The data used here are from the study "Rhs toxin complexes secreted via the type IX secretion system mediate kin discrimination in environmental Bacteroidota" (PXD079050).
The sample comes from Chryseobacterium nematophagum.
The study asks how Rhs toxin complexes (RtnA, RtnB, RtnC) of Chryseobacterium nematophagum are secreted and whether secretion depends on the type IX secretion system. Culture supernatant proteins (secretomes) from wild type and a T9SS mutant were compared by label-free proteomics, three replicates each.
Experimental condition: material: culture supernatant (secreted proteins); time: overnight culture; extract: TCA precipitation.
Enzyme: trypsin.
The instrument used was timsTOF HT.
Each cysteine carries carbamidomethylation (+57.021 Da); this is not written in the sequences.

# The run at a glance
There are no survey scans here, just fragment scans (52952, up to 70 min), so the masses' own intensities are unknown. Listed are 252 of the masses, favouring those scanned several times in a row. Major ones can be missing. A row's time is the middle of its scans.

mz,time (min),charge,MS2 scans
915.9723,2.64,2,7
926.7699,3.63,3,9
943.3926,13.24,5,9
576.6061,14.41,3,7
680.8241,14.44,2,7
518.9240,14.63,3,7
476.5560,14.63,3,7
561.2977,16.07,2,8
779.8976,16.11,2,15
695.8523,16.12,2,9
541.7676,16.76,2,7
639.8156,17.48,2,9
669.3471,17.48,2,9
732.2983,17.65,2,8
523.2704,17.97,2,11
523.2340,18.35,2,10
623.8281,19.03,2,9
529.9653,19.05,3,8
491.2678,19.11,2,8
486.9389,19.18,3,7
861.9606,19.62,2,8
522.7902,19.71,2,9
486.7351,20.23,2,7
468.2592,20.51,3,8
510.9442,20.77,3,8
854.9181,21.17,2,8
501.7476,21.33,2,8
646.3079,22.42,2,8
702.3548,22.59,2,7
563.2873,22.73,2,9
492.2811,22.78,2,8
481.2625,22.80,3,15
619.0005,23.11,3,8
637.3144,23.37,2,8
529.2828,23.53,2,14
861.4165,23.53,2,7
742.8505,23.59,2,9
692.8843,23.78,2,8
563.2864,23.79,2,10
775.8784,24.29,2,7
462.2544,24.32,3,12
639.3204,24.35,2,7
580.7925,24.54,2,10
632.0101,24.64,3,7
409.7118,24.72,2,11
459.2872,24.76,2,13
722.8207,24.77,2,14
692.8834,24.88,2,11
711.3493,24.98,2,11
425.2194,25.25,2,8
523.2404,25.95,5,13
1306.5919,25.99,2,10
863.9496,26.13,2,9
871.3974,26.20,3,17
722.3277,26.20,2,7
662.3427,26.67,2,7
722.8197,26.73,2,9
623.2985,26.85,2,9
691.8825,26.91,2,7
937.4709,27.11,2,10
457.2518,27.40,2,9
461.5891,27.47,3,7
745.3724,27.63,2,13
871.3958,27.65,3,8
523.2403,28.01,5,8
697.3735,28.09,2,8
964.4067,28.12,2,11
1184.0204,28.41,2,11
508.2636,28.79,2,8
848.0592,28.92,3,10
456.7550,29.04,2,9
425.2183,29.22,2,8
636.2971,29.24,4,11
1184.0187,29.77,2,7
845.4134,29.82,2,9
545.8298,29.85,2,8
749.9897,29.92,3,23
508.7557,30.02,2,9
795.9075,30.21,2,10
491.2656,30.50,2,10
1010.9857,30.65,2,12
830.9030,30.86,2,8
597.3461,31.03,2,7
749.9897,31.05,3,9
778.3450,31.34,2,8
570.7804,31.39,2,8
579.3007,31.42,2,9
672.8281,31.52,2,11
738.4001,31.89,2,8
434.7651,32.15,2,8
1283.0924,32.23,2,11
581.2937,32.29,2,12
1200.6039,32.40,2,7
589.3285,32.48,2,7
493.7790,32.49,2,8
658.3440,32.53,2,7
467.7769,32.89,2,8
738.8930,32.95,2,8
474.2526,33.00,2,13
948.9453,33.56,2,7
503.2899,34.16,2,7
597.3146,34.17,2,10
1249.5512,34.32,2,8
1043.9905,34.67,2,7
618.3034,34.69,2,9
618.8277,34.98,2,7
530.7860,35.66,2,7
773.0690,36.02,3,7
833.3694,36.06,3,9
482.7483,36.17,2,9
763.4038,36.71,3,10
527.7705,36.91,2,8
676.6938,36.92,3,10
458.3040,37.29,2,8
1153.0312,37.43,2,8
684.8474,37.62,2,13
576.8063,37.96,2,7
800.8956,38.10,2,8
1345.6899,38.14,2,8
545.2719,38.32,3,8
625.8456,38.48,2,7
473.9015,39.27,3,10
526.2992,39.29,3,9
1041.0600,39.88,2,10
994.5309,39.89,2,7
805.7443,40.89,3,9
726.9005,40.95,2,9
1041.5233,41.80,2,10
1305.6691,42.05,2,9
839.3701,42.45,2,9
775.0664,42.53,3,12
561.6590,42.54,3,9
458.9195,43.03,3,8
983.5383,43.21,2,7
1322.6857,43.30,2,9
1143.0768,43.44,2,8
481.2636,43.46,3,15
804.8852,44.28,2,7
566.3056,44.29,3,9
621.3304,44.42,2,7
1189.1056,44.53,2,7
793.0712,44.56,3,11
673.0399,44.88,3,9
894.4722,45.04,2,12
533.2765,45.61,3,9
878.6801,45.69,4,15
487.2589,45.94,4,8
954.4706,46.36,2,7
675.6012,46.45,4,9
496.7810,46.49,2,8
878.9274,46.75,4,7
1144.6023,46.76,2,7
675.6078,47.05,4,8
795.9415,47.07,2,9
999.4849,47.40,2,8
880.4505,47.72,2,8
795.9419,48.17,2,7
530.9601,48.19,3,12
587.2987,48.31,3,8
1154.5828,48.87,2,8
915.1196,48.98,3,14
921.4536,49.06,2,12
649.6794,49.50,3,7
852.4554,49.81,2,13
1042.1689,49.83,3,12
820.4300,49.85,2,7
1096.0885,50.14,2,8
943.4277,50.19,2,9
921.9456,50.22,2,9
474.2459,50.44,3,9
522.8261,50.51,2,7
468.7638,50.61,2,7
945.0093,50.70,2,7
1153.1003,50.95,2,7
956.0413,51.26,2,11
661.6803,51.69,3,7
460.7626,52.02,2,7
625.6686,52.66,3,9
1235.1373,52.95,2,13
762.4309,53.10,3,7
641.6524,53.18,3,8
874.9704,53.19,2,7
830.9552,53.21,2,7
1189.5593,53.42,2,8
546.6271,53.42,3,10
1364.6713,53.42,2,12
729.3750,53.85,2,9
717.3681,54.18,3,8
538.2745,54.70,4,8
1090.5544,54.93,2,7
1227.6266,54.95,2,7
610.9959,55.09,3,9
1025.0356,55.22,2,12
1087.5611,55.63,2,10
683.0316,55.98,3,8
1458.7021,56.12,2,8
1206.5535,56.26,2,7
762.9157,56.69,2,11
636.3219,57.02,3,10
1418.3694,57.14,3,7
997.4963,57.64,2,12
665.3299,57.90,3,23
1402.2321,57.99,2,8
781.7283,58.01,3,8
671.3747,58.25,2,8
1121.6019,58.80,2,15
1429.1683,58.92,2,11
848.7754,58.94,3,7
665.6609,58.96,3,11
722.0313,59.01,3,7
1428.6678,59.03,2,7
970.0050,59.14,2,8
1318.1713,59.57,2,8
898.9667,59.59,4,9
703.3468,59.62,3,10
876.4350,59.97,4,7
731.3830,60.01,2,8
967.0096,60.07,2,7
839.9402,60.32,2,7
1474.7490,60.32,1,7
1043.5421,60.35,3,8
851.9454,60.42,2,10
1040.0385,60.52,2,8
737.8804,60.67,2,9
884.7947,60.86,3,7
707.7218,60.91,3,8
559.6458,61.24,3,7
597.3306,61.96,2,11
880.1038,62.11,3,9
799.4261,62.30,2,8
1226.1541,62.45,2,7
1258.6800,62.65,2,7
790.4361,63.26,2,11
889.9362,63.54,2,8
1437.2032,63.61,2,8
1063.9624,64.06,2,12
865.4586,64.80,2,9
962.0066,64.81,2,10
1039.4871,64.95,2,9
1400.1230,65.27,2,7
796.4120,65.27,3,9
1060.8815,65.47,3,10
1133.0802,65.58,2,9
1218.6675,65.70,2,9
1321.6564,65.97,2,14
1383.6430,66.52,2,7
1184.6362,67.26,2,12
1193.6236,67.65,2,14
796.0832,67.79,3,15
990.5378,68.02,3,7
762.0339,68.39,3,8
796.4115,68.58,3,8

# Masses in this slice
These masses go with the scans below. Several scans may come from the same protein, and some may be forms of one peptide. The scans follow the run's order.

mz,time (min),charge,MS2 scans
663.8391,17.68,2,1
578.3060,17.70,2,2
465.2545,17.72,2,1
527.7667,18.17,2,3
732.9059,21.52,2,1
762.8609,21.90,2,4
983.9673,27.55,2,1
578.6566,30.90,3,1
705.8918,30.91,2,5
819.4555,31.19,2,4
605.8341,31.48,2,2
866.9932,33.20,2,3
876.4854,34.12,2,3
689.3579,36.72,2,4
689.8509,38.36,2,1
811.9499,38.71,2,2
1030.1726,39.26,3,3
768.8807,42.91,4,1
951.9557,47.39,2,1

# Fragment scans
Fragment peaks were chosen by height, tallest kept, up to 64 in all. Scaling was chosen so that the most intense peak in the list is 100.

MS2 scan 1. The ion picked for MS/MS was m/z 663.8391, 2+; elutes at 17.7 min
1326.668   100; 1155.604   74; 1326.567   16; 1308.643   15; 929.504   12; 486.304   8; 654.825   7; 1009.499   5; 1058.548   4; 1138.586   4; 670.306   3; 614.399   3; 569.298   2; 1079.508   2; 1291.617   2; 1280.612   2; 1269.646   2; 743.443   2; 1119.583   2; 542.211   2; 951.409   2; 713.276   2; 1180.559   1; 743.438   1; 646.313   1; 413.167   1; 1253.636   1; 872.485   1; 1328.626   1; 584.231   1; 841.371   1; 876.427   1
Marked peaks:
| m/z | ion |
|---|---|
| 413.167 | internal PEGE |
| 486.304 | y(4)+ |
| 542.211 | internal PEGEE |
| 569.298 | y(10)-H2O++ |
| 584.231 | b(6)+ |
| 614.399 | y(5)+ |
| 654.825 | precursor-H2O++ |
| 670.306 | internal PEGEEK |
| 713.276 | b(7)+ |
| 743.443 | y(6)+ |
| 841.371 | b(8)+ |
| 872.485 | y(7)+ |
| 929.504 | y(8)+ |
| 1058.548 | y(9)+ |
| 1138.586 | y(10)-NH3+ |
| 1155.604 | y(10)+ |
| 1180.559 | b(11)+ |
| 1269.646 | y(11)+ |
| 1326.668 | precursor+ |
Peptide matches:
1. GNPEGEEKPNKK (confidence 99%)
Protein: Fructose-bisphosphate aldolase (D1632_02470, A0A3M7LDN2)

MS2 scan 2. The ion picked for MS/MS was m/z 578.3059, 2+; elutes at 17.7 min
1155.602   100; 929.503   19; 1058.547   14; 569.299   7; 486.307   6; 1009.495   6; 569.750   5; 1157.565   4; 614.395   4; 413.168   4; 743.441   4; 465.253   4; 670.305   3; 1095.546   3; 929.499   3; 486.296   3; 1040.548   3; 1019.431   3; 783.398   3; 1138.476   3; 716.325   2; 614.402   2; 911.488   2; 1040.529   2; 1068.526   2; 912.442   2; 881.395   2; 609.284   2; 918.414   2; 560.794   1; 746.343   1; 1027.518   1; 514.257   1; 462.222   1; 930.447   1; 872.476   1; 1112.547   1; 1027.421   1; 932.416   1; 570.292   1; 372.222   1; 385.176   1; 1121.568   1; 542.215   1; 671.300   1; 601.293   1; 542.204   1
Compared with scan 1, the neutral mass is about 171.07 Da lighter. Recurring here: that scan's y(4)+, y(5)+, y(6)+, y(7)+, y(8)+ and y(9)+. Shifted by that mass: that scan's b(6)+ to 413.168 (b(4)+ here), b(7)+ to 542.204 (b(5)+ here), b(8)+ to 670.305 (b(6)+ here), b(11)+ to 1009.495 (b(9)+ here).
Marked peaks:
| m/z | ion |
|---|---|
| 372.222 | y(6)++ |
| 413.168 | b(4)+ |
| 465.253 | y(8)++ |
| 486.307 | y(4)+ |
| 542.204 | b(5)+ |
| 569.299 | precursor-H2O++ |
| 614.402 | y(5)+ |
| 670.305 | b(6)+ |
| 743.441 | y(6)+ |
| 872.476 | y(7)+ |
| 881.395 | b(8)+ |
| 911.488 | y(8)-H2O+ |
| 929.503 | y(8)+ |
| 1009.495 | b(9)+ |
| 1040.529 | y(9)-H2O+ |
| 1058.547 | y(9)+ |
| 1155.602 | precursor+ |
Peptide matches:
1. PEGEEKPNKK (confidence 99%)
Protein: Fructose-bisphosphate aldolase (D1632_02470, A0A3M7LDN2)

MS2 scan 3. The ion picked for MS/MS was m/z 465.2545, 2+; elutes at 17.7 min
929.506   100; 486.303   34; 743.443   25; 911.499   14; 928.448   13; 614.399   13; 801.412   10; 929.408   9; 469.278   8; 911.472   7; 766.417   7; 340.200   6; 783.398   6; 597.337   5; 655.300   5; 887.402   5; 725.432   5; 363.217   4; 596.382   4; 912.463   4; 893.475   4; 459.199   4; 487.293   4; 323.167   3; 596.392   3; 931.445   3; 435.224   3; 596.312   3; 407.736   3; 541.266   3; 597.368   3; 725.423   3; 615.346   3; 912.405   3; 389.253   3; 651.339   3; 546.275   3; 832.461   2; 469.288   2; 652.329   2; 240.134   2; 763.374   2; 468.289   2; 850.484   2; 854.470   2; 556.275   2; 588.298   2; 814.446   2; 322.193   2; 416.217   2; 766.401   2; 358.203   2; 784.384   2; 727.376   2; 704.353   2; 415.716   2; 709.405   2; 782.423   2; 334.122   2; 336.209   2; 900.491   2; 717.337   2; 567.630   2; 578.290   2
Compared with scan 2, the neutral mass is about 226.10 Da lighter. Shared peaks include scan 2's y(4)+, y(5)+ and y(6)+. Shifted by that mass: scan 2's b(8)+ to 655.300 (b(6)+ here), b(9)+ to 783.398 (b(7)+ here).
Marked peaks:
| m/z | ion |
|---|---|
| 340.200 | internal KPN |
| 363.217 | y(6)-H2O++ |
| 389.253 | y(3)+ |
| 469.278 | y(4)-NH3+ |
| 486.303 | y(4)+ |
| 541.266 | b(5)+ |
| 597.368 | y(5)-NH3+ |
| 614.399 | y(5)+ |
| 655.300 | b(6)+ |
| 725.432 | y(6)-H2O+ |
| 743.443 | y(6)+ |
| 783.398 | b(7)+ |
| 854.470 | y(7)-H2O+ |
| 929.506 | precursor+ |
Peptide matches:
1. GEEKPNKK (confidence 99%)
Protein: Fructose-bisphosphate aldolase (D1632_02470, A0A3M7LDN2)

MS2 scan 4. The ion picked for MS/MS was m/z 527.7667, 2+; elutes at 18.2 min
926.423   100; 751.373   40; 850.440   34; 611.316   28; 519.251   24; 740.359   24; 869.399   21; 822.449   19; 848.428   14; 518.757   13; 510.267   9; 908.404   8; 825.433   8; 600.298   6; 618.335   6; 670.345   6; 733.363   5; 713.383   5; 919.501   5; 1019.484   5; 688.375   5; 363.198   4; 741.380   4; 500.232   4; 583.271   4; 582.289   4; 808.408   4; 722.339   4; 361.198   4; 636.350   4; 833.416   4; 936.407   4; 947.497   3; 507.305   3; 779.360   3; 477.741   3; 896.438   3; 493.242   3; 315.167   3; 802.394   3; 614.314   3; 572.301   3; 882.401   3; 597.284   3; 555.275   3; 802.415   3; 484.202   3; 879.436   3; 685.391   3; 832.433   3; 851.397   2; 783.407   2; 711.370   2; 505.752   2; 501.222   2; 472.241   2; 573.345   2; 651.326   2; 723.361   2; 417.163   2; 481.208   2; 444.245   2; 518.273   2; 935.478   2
Marked peaks:
| m/z | ion |
|---|---|
| 315.167 | b(3)+ |
| 363.198 | y(3)+ |
| 417.163 | internal GEET |
| 493.242 | y(4)-NH3+ |
| 510.267 | y(4)+ |
| 518.757 | precursor-H2O++ |
| 519.251 | precursor-NH3++ |
| 611.316 | y(5)+ |
| 740.359 | y(6)+ |
| 779.360 | b(7)+ |
| 851.397 | y(7)-H2O+ |
| 869.399 | y(7)+ |
| 908.404 | y(8)-H2O+ |
| 926.423 | y(8)+ |
Peptide matches:
1. KGEETFSTR (confidence 99%)
Protein: Fructose-bisphosphate aldolase (D1632_02470, A0A3M7LDN2)

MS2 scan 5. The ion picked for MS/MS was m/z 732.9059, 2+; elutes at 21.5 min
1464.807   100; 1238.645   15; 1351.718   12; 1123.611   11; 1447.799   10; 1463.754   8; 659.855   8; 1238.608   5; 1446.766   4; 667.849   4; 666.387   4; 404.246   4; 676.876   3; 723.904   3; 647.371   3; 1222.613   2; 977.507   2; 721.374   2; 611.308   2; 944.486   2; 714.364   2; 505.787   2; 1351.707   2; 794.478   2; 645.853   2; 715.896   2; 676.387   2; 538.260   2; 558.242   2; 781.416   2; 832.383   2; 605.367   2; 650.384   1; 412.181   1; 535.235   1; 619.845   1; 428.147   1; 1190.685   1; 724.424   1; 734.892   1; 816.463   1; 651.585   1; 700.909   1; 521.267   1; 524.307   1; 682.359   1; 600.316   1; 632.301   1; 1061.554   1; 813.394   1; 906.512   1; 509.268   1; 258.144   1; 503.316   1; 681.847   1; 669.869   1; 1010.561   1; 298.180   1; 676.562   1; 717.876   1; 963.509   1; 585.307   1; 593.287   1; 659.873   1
Marked peaks:
| m/z | ion |
|---|---|
| 258.144 | y(2)-H2O+ |
| 404.246 | y(3)+ |
| 503.316 | y(4)+ |
| 611.308 | y(10)-NH3++ |
| 659.855 | b(11)++ |
| 666.387 | y(5)+ |
| 667.849 | y(11)-NH3++ |
| 723.904 | precursor-H2O++ |
| 781.416 | b(7)-H2O+ |
| 794.478 | y(6)+ |
| 944.486 | b(8)-H2O+ |
| 1061.554 | b(9)+ |
| 1123.611 | y(9)+ |
| 1238.645 | y(10)+ |
| 1351.718 | y(11)+ |
| 1464.807 | precursor+ |
Peptide matches:
1. ILDNSQKYVKEK (confidence 99%)
Protein: Fructose-bisphosphate aldolase (D1632_02470, A0A3M7LDN2)

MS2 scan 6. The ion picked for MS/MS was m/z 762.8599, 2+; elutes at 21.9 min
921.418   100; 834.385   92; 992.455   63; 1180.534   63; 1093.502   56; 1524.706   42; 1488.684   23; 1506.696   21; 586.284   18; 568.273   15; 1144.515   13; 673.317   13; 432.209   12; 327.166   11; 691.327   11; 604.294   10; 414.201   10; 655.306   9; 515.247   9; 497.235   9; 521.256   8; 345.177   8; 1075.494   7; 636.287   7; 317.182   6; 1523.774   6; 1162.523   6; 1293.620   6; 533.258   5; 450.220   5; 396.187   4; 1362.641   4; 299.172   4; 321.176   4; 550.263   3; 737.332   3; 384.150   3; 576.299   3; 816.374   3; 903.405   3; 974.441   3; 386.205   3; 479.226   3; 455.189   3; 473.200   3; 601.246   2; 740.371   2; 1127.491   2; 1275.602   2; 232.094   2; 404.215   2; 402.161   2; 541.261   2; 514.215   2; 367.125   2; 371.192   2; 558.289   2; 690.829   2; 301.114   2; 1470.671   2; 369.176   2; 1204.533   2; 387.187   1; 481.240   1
Marked peaks:
| m/z | ion |
|---|---|
| 232.094 | b(3)+ |
| 317.182 | a(4)+ |
| 321.176 | y(3)+ |
| 327.166 | b(4)-H2O+ |
| 345.177 | b(4)+ |
| 404.215 | a(5)+ |
| 414.201 | b(5)-H2O+ |
| 432.209 | b(5)+ |
| 450.220 | y(4)+ |
| 514.215 | internal PTDAE |
| 515.247 | b(6)-H2O+ |
| 521.256 | y(5)+ |
| 533.258 | b(6)+ |
| 576.299 | a(7)+ |
| 586.284 | b(7)-H2O+ |
| 601.246 | internal PTDAES |
| 604.294 | b(7)+ |
| 636.287 | y(6)+ |
| 673.317 | b(8)-H2O+ |
| 690.829 | y(14)++ |
| 691.327 | b(8)+ |
| 737.332 | y(7)+ |
| 816.374 | y(8)-H2O+ |
| 834.385 | y(8)+ |
| 903.405 | y(9)-H2O+ |
| 921.418 | y(9)+ |
| 974.441 | y(10)-H2O+ |
| 992.455 | y(10)+ |
| 1075.494 | b(12)+ |
| 1093.502 | y(11)+ |
| 1162.523 | y(12)-H2O+ |
| 1180.534 | y(12)+ |
| 1204.533 | b(13)+ |
| 1275.602 | y(13)-H2O+ |
| 1293.620 | y(13)+ |
| 1362.641 | y(14)-H2O+ |
| 1524.706 | precursor+ |
Peptide matches:
1. SGSLSTASPTDAESSK (confidence 99%)
Protein: Serine endopeptidase (D1632_07805, A0A3M7LDB4)

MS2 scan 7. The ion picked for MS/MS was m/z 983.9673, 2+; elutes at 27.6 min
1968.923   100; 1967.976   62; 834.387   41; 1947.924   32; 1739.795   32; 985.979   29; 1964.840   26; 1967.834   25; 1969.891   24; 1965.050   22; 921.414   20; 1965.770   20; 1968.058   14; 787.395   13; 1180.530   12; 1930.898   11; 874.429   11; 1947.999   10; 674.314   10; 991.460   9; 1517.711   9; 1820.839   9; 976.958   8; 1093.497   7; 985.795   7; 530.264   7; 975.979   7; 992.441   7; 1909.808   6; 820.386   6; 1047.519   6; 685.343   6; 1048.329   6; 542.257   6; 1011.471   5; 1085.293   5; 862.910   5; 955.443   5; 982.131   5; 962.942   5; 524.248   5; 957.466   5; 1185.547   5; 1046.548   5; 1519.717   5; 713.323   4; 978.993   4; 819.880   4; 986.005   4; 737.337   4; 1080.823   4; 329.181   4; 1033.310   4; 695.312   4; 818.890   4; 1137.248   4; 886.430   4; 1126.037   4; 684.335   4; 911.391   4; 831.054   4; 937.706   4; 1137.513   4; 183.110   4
Against scan 6, this peptide measures about 442.21 Da heavier. Recurring here: scan 6's y(7)+, y(8)+, y(9)+, y(10)+, y(11)+ and y(12)+. Shifted by that mass: scan 6's b(3)+ to 674.314 (b(8)+ here), b(4)+ to 787.395 (b(9)+ here), b(5)+ to 874.429 (b(10)+ here), b(12)+ to 1517.711 (b(17)+ here).
Marked peaks:
| m/z | ion |
|---|---|
| 329.181 | b(3)+ |
| 530.264 | b(6)+ |
| 674.314 | b(8)+ |
| 737.337 | y(7)+ |
| 787.395 | b(9)+ |
| 819.880 | y(18)++ |
| 820.386 | y(18)++ isotope |
| 834.387 | y(8)+ |
| 874.429 | b(10)+ |
| 921.414 | y(9)+ |
| 957.466 | b(11)-H2O+ |
| 992.441 | y(10)+ |
| 1093.497 | y(11)+ |
| 1180.530 | y(12)+ |
| 1517.711 | b(17)+ |
| 1739.795 | y(19)+ |
| 1820.839 | b(20)+ |
Peptide matches:
1. NITGGSGSLSTASPTDAESSK (confidence 99%)
Protein: Serine endopeptidase (D1632_07805, A0A3M7LDB4)

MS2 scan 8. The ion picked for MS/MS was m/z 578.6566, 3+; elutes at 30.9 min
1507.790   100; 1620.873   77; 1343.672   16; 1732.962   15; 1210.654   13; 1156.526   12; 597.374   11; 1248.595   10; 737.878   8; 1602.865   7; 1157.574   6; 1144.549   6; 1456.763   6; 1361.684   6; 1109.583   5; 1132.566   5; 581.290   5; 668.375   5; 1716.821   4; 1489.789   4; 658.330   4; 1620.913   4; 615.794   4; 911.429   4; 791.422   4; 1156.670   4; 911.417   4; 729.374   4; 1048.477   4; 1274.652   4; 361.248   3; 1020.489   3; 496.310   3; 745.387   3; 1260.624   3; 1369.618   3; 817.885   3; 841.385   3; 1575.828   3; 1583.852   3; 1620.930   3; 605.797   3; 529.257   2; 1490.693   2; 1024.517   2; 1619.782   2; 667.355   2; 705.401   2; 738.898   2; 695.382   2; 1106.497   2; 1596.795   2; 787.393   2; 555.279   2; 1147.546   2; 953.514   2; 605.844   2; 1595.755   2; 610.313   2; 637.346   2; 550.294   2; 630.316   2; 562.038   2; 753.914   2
Marked peaks:
| m/z | ion |
|---|---|
| 361.248 | y(3)+ |
| 597.374 | y(5)+ |
| 695.382 | y(6)-NH3+ |
| 729.374 | b(14)-NH3++ |
| 745.387 | y(14)-H2O++ |
| 953.514 | y(9)+ |
| 1210.654 | y(11)+ |
| 1274.652 | b(12)+ |
| 1456.763 | b(14)-H2O+ |
| 1489.789 | y(14)-H2O+ |
| 1507.790 | y(14)+ |
| 1602.865 | y(15)-H2O+ |
| 1620.873 | y(15)+ |
Peptide matches:
1. LLN[Ammonia-loss]SITRPGSDHVTLK (confidence 55%)
Protein: Serine endopeptidase (D1632_07805, A0A3M7LDB4), if the peptide is right

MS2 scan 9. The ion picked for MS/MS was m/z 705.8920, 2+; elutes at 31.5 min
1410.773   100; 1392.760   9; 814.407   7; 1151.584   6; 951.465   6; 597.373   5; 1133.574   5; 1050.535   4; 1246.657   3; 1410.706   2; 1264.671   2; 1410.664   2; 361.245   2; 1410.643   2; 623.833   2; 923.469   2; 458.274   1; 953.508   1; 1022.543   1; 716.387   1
Marked peaks:
| m/z | ion |
|---|---|
| 361.245 | y(3)+ |
| 458.274 | b(4)+ |
| 597.373 | y(5)+ |
| 623.833 | b(12)-H2O++ |
| 814.407 | b(8)+ |
| 923.469 | a(9)+ |
| 951.465 | b(9)+ |
| 953.508 | y(9)+ |
| 1022.543 | a(10)+ |
| 1050.535 | b(10)+ |
| 1133.574 | b(11)-H2O+ |
| 1151.584 | b(11)+ |
| 1246.657 | b(12)-H2O+ |
| 1264.671 | b(12)+ |
| 1410.773 | precursor+ |
Peptide matches:
1. SITRPGSDHVTLK (confidence 99%)
Protein: Serine endopeptidase (D1632_07805, A0A3M7LDB4)

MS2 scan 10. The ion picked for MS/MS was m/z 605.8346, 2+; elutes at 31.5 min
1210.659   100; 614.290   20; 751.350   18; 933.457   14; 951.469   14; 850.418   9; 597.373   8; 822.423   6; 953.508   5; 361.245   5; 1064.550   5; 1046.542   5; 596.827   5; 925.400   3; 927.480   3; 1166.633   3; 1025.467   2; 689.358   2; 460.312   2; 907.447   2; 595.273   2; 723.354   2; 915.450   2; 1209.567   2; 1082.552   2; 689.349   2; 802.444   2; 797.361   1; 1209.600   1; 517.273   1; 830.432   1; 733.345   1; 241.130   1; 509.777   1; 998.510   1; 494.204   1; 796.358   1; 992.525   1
Compared with scan 9, the neutral mass is about 200.11 Da lighter. Recurring here: that scan's y(3)+, y(5)+ and y(9)+. Moved by the same mass: scan 9's b(8)+ to 614.290 (b(6)+ here), b(9)+ to 751.350 (b(7)+ here), b(10)+ to 850.418 (b(8)+ here), b(11)+ to 951.469 (b(9)+ here), b(12)+ to 1064.550 (b(10)+ here).
Marked peaks:
| m/z | ion |
|---|---|
| 241.130 | b(2)-NH3+ |
| 361.245 | y(3)+ |
| 460.312 | y(4)+ |
| 494.204 | internal PGSDH |
| 596.827 | precursor-H2O++ |
| 597.373 | y(5)+ |
| 614.290 | b(6)+ |
| 723.354 | a(7)+ |
| 733.345 | b(7)-H2O+ |
| 751.350 | b(7)+ |
| 822.423 | a(8)+ |
| 850.418 | b(8)+ |
| 933.457 | b(9)-H2O+ |
| 951.469 | b(9)+ |
| 953.508 | y(9)+ |
| 1046.542 | b(10)-H2O+ |
| 1064.550 | b(10)+ |
| 1210.659 | precursor+ |
Peptide matches:
1. TRPGSDHVTLK (confidence 99%)
Protein: Serine endopeptidase (D1632_07805, A0A3M7LDB4)

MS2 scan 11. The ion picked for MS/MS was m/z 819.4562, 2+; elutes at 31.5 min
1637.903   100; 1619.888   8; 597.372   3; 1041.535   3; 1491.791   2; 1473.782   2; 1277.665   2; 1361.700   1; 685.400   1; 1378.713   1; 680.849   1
Against scan 9, the neutral mass is about 227.13 Da heavier. The peaks in common include scan 9's y(5)+. Moved by the same mass: that scan's b(4)+ to 685.400 (b(6)+ here), b(8)+ to 1041.535 (b(10)+ here), b(10)+ to 1277.665 (b(12)+ here), b(11)+ to 1378.713 (b(13)+ here), b(12)+ to 1491.791 (b(14)+ here).
Marked peaks:
| m/z | ion |
|---|---|
| 597.372 | y(5)+ |
| 680.849 | b(13)-H2O++ |
| 685.400 | b(6)+ |
| 1041.535 | b(10)+ |
| 1277.665 | b(12)+ |
| 1378.713 | b(13)+ |
| 1473.782 | b(14)-H2O+ |
| 1491.791 | b(14)+ |
| 1637.903 | precursor+ |
Peptide matches:
1. LNSITRPGSDHVTLK (confidence 90%)
Protein: Serine endopeptidase (D1632_07805, A0A3M7LDB4)

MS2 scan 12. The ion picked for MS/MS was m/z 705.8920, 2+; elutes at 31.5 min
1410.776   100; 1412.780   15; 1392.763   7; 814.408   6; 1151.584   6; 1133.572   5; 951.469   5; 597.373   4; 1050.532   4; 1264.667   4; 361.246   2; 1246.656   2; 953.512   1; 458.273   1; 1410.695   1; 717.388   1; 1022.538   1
Same precursor as scan 9 and at about the same time. Shared peaks include scan 9's b(8)+, b(9)+, b(10)+, b(11)+, b(12)+, y(3)+, y(5)+ and y(9)+.
Marked peaks:
| m/z | ion |
|---|---|
| 361.246 | y(3)+ |
| 458.273 | b(4)+ |
| 597.373 | y(5)+ |
| 814.408 | b(8)+ |
| 951.469 | b(9)+ |
| 953.512 | y(9)+ |
| 1022.538 | a(10)+ |
| 1050.532 | b(10)+ |
| 1133.572 | b(11)-H2O+ |
| 1151.584 | b(11)+ |
| 1246.656 | b(12)-H2O+ |
| 1264.667 | b(12)+ |
| 1410.776 | precursor+ |
Peptide matches:
1. SITRPGSDHVTLK (confidence 99%)
Protein: Serine endopeptidase (D1632_07805, A0A3M7LDB4)

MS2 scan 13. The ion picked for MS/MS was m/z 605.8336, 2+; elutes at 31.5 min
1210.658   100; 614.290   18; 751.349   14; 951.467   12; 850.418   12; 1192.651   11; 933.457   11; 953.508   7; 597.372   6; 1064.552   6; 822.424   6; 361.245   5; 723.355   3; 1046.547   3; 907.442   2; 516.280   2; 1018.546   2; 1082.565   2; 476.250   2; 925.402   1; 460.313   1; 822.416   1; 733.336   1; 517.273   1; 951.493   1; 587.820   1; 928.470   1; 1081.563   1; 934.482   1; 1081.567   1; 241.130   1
The same precursor as scan 10 and at about the same time. The peaks in common include that scan's b(7)+, b(8)+, b(9)+, b(10)+, y(3)+, y(4)+, y(5)+ and y(9)+.
Marked peaks:
| m/z | ion |
|---|---|
| 241.130 | b(2)-NH3+ |
| 361.245 | y(3)+ |
| 460.313 | y(4)+ |
| 597.372 | y(5)+ |
| 614.290 | b(6)+ |
| 723.355 | a(7)+ |
| 733.336 | b(7)-H2O+ |
| 751.349 | b(7)+ |
| 822.424 | a(8)+ |
| 850.418 | b(8)+ |
| 933.457 | b(9)-H2O+ |
| 951.467 | b(9)+ |
| 953.508 | y(9)+ |
| 1046.547 | b(10)-H2O+ |
| 1064.552 | b(10)+ |
| 1210.658 | precursor+ |
Peptide matches:
1. TRPGSDHVTLK (confidence 99%)
Protein: Serine endopeptidase (D1632_07805, A0A3M7LDB4)

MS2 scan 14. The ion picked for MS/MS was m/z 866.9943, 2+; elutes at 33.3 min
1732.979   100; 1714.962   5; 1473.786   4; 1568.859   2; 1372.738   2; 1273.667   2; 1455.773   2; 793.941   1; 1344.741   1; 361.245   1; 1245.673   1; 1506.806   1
Marked peaks:
| m/z | ion |
|---|---|
| 361.245 | y(3)+ |
| 793.941 | b(15)++ |
| 1245.673 | a(12)+ |
| 1273.667 | b(12)+ |
| 1344.741 | a(13)+ |
| 1372.738 | b(13)+ |
| 1455.773 | b(14)-H2O+ |
| 1473.786 | b(14)+ |
| 1506.806 | y(14)+ |
| 1568.859 | b(15)-H2O+ |
| 1732.979 | precursor+ |
Peptide matches:
1. LLNSIT[Dehydrated]RPGSDHVTLK (confidence 15%)
2. LLNS[Dehydrated]ITRPGSDHVTLK (confidence 10%)
3. LLNSITRPGS[Dehydrated]DHVTLK (confidence 10%)
4. LLNSITRPGSD[Dehydrated]HVTLK (confidence 5%)
Protein: Serine endopeptidase (D1632_07805, A0A3M7LDB4), if the peptide is right

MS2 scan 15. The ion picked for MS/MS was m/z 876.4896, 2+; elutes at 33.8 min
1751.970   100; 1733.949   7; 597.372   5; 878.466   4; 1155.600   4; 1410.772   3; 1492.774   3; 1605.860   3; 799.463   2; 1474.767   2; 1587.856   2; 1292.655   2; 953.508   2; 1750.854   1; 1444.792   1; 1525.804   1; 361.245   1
Against scan 11, this peptide measures about 114.07 Da heavier. Shared peaks include scan 11's y(5)+. Shifted by that mass: scan 11's b(6)+ to 799.463 (b(7)+ here), b(10)+ to 1155.600 (b(11)+ here), b(13)+ to 1492.774 (b(14)+ here), b(14)+ to 1605.860 (b(15)+ here).
Marked peaks:
| m/z | ion |
|---|---|
| 361.245 | y(3)+ |
| 597.372 | y(5)+ |
| 799.463 | b(7)+ |
| 953.508 | y(9)+ |
| 1155.600 | b(11)+ |
| 1292.655 | b(12)+ |
| 1410.772 | y(13)+ |
| 1474.767 | b(14)-H2O+ |
| 1492.774 | b(14)+ |
| 1525.804 | y(14)+ |
| 1587.856 | b(15)-H2O+ |
| 1605.860 | b(15)+ |
| 1751.970 | precursor+ |
Peptide matches:
1. LLN[Deamidated]SITRPGSDHVTLK (confidence 98%)
Protein: Serine endopeptidase (D1632_07805, A0A3M7LDB4)

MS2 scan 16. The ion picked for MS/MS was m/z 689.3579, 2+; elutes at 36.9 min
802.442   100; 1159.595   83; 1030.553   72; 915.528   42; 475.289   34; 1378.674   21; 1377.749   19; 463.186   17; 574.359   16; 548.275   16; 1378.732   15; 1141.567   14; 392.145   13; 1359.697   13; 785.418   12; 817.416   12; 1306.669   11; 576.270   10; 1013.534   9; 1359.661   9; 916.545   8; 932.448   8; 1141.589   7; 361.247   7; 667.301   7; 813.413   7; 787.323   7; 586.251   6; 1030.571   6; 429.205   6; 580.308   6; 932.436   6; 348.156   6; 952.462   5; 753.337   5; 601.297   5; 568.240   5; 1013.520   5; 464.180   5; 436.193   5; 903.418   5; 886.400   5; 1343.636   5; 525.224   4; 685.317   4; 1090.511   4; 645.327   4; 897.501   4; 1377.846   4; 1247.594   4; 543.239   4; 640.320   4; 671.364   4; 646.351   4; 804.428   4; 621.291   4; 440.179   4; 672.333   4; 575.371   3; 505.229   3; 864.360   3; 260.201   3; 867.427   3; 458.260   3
Marked peaks:
| m/z | ion |
|---|---|
| 260.201 | y(2)+ |
| 348.156 | b(3)+ |
| 361.247 | y(3)+ |
| 392.145 | internal FED |
| 458.260 | y(8)++ |
| 463.186 | b(4)+ |
| 475.289 | y(4)+ |
| 505.229 | internal FEDL |
| 548.275 | a(5)+ |
| 574.359 | y(5)+ |
| 576.270 | b(5)+ |
| 580.308 | y(10)++ |
| 645.327 | y(11)-NH3++ |
| 671.364 | y(6)-NH3+ |
| 785.418 | y(7)-NH3+ |
| 787.323 | b(7)-NH3+ |
| 802.442 | y(7)+ |
| 886.400 | b(8)-NH3+ |
| 897.501 | y(8)-H2O+ |
| 903.418 | b(8)+ |
| 915.528 | y(8)+ |
| 1013.520 | y(9)-NH3+ |
| 1030.553 | y(9)+ |
| 1141.589 | y(10)-H2O+ |
| 1159.595 | y(10)+ |
| 1306.669 | y(11)+ |
Peptide matches:
1. AFEDLNNVNTLK (confidence 99%)
Protein: Fructose-bisphosphate aldolase (D1632_02470, A0A3M7LDN2)

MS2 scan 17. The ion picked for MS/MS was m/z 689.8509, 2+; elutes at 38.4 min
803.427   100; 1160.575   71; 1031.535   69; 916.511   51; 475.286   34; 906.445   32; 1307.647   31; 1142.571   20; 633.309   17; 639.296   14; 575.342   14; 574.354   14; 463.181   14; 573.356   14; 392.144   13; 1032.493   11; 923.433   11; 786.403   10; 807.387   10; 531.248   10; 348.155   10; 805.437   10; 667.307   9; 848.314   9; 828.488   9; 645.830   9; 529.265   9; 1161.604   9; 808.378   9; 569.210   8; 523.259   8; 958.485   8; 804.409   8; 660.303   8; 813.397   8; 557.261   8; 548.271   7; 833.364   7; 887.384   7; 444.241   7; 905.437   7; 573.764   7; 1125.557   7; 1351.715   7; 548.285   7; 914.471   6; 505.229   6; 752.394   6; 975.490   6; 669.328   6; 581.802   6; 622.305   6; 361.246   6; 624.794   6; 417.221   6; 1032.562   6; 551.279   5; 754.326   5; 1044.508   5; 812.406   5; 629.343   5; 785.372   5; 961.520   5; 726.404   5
Against scan 16, the neutral mass is about 0.99 Da heavier. The peaks in common include that scan's b(3)+, b(4)+, y(3)+, y(4)+ and y(5)+. Shifted by that mass: scan 16's y(7)+ to 803.427, y(8)+ to 916.511, y(9)+ to 1031.535, y(10)+ to 1160.575, y(11)+ to 1307.647.
Marked peaks:
| m/z | ion |
|---|---|
| 348.155 | b(3)+ |
| 361.246 | y(3)+ |
| 392.144 | internal FED |
| 463.181 | b(4)+ |
| 475.286 | y(4)+ |
| 505.229 | internal FEDL |
| 574.354 | y(5)+ |
| 786.403 | y(7)-NH3+ |
| 803.427 | y(7)+ |
| 887.384 | b(8)-NH3+ |
| 916.511 | y(8)+ |
| 1031.535 | y(9)+ |
| 1142.571 | y(10)-H2O+ |
| 1160.575 | y(10)+ |
| 1307.647 | y(11)+ |
Peptide matches:
1. AFEDLNN[Deamidated]VNTLK (confidence 60%)
2. AFEDLN[Deamidated]NVNTLK (confidence 35%)
Protein: Fructose-bisphosphate aldolase (D1632_02470, A0A3M7LDN2)

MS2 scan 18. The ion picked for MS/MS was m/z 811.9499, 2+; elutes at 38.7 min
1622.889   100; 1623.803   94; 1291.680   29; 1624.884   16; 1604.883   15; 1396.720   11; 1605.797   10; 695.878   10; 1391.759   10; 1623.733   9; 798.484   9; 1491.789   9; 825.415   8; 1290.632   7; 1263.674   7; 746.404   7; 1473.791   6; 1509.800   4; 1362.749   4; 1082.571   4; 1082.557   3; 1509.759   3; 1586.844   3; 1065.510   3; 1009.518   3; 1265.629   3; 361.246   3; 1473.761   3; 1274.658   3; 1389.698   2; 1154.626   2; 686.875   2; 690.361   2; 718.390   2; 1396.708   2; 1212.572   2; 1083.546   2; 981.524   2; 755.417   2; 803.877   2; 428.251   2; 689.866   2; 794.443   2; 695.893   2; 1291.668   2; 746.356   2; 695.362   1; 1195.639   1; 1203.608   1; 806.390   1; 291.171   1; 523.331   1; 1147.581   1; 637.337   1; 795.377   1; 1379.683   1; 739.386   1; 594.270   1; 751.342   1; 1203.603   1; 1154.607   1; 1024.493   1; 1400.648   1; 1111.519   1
Marked peaks:
| m/z | ion |
|---|---|
| 428.251 | b(4)+ |
| 523.331 | b(5)-H2O+ |
| 637.337 | b(12)-H2O++ |
| 686.875 | b(13)-H2O++ |
| 689.866 | y(13)-H2O++ |
| 690.361 | y(13)-NH3++ |
| 695.878 | b(13)++ |
| 746.404 | b(14)++ |
| 755.417 | y(14)++ |
| 798.484 | b(7)+ |
| 825.415 | y(8)+ |
| 981.524 | y(9)+ |
| 1082.557 | y(10)+ |
| 1154.626 | b(11)+ |
| 1195.639 | y(11)+ |
| 1265.629 | y(12)-NH3+ |
| 1274.658 | b(12)-NH3+ |
| 1291.680 | b(12)+ |
| 1379.683 | y(13)-NH3+ |
| 1396.720 | y(13)+ |
| 1473.791 | b(14)-H2O+ |
| 1491.789 | b(14)+ |
| 1509.800 | y(14)+ |
| 1622.889 | precursor+ |
Peptide matches:
1. LLNSITRPGSDHVTL (confidence 99%)
Protein: Serine endopeptidase (D1632_07805, A0A3M7LDB4)

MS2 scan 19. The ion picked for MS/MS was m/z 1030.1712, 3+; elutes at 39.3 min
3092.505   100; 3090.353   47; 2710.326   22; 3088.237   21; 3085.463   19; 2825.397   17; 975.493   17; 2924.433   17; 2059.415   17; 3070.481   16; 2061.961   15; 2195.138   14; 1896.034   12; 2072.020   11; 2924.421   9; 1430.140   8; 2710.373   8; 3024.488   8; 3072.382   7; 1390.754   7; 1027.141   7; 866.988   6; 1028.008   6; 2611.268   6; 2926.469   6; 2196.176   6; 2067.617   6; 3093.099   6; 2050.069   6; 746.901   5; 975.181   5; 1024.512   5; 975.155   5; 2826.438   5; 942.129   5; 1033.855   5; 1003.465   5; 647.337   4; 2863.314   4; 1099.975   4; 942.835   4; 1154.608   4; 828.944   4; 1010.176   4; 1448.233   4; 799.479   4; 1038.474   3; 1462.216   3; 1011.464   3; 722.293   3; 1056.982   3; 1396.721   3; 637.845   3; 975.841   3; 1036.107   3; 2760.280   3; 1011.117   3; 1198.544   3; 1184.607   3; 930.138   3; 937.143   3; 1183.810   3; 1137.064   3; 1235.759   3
Marked peaks:
| m/z | ion |
|---|---|
| 722.293 | y(6)+ |
| 866.988 | b(16)++ |
| 1024.512 | precursor-NH3+++ |
| 1154.608 | b(11)+ |
| 1390.754 | b(13)+ |
| 1462.216 | b(27)++ |
| 1896.034 | b(17)+ |
| 2195.138 | b(20)+ |
| 2611.268 | b(24)+ |
| 2710.326 | b(25)+ |
Peptide matches:
1. LLNSITRPGSDHVTLKYPSDGDEDVNVM[Oxidation] (confidence 90%)
Protein: Serine endopeptidase (D1632_07805, A0A3M7LDB4)

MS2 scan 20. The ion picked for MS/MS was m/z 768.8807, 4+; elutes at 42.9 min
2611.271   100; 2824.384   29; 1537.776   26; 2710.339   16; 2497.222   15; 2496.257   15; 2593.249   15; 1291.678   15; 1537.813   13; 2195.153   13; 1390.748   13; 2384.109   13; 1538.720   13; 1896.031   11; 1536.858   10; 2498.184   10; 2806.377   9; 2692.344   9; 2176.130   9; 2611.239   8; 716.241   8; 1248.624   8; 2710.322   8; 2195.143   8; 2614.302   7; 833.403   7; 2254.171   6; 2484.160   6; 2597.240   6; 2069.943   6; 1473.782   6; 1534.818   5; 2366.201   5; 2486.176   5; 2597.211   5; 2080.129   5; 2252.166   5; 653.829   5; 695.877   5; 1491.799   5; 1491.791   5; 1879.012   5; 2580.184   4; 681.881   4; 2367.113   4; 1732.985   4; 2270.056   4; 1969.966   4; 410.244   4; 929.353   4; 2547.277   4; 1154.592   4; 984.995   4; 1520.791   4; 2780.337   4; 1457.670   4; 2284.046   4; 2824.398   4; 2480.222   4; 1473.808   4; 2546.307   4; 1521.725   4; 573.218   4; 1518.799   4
Relative to scan 19, this peptide measures about 16.00 Da lighter. Recurring here: scan 19's b(13)+, b(17)+, b(20)+, b(24)+ and b(25)+.
Marked peaks:
| m/z | ion |
|---|---|
| 410.244 | b(4)-H2O+ |
| 695.877 | b(13)++ |
| 1248.624 | b(23)++ |
| 1291.678 | b(12)+ |
| 1390.748 | b(13)+ |
| 1473.782 | b(14)-H2O+ |
| 1491.791 | b(14)+ |
| 1732.985 | b(16)+ |
| 1879.012 | b(17)-NH3+ |
| 1896.031 | b(17)+ |
| 2080.129 | b(19)+ |
| 2195.143 | b(20)+ |
| 2252.166 | b(21)+ |
| 2496.257 | b(23)+ |
| 2593.249 | b(24)-H2O+ |
| 2611.271 | b(24)+ |
| 2692.344 | b(25)-H2O+ |
| 2710.339 | b(25)+ |
| 2806.377 | b(26)-H2O+ |
| 2824.384 | b(26)+ |
Peptide matches:
1. LLNSITRPGSDHVTLKYPSDGDEDVNVM (confidence 90%)
Protein: Serine endopeptidase (D1632_07805, A0A3M7LDB4)

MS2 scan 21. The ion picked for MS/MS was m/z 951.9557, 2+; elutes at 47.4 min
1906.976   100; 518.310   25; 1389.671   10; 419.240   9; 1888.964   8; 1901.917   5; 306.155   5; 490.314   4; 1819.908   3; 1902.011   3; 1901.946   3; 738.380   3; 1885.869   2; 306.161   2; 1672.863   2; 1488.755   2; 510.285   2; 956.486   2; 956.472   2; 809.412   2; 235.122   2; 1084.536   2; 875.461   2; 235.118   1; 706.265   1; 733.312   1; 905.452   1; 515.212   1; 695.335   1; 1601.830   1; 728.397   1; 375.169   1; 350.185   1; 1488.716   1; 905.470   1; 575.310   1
Marked peaks:
| m/z | ion |
|---|---|
| 375.169 | b(3)+ |
| 575.310 | y(5)+ |
| 706.265 | b(6)+ |
| 738.380 | y(6)+ |
| 809.412 | y(7)+ |
| 956.486 | y(8)+ |
| 1084.536 | y(9)+ |
Peptide matches:
1. M[Oxidation]NIDTDLQFAYTEGIR (confidence 90%)
Protein: Fructose-bisphosphate aldolase (D1632_02470, A0A3M7LDN2)

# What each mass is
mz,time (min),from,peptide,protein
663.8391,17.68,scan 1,GNPEGEEKPNKK,Fructose-bisphosphate aldolase (A0A3M7LDN2)
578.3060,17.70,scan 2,PEGEEKPNKK,Fructose-bisphosphate aldolase (A0A3M7LDN2)
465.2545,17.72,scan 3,GEEKPNKK,Fructose-bisphosphate aldolase (A0A3M7LDN2)
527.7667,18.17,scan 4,KGEETFSTR,Fructose-bisphosphate aldolase (A0A3M7LDN2)
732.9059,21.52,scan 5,ILDNSQKYVKEK,Fructose-bisphosphate aldolase (A0A3M7LDN2)
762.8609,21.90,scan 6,SGSLSTASPTDAESSK,Serine endopeptidase (A0A3M7LDB4)
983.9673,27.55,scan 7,NITGGSGSLSTASPTDAESSK,Serine endopeptidase (A0A3M7LDB4)
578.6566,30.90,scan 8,LLN[Ammonia-loss]SITRPGSDHVTLK (uncertain),"Serine endopeptidase (A0A3M7LDB4), if the peptide is right"
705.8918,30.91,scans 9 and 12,SITRPGSDHVTLK,Serine endopeptidase (A0A3M7LDB4)
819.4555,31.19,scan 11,LNSITRPGSDHVTLK,Serine endopeptidase (A0A3M7LDB4)
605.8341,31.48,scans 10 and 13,TRPGSDHVTLK,Serine endopeptidase (A0A3M7LDB4)
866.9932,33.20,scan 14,LLNSIT[Dehydrated]RPGSDHVTLK (only a guess),"Serine endopeptidase (A0A3M7LDB4), if the peptide is right"
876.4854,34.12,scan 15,LLN[Deamidated]SITRPGSDHVTLK,Serine endopeptidase (A0A3M7LDB4)
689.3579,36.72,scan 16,AFEDLNNVNTLK,Fructose-bisphosphate aldolase (A0A3M7LDN2)
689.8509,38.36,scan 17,AFEDLNN[Deamidated]VNTLK (site uncertain),Fructose-bisphosphate aldolase (A0A3M7LDN2)
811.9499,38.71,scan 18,LLNSITRPGSDHVTL,Serine endopeptidase (A0A3M7LDB4)
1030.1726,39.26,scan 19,LLNSITRPGSDHVTLKYPSDGDEDVNVM[Oxidation],Serine endopeptidase (A0A3M7LDB4)
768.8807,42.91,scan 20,LLNSITRPGSDHVTLKYPSDGDEDVNVM,Serine endopeptidase (A0A3M7LDB4)
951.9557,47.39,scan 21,M[Oxidation]NIDTDLQFAYTEGIR,Fructose-bisphosphate aldolase (A0A3M7LDN2)

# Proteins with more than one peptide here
- Scans 1, 2, 3, 4, 5, 16, 17 and 21: 7 peptides of Fructose-bisphosphate aldolase (D1632_02470, A0A3M7LDN2). These scans cover residues 237-248, 282-297, 312-323, 333-341 and 345-356 of its 356 residues.
- Scans 6, 7, 9, 10, 11, 12, 13, 15, 18, 19 and 20: 8 peptides of Serine endopeptidase (D1632_07805, A0A3M7LDB4). These scans cover residues 25-73 of its 73 residues. Scans 8 and 14 may belong here too.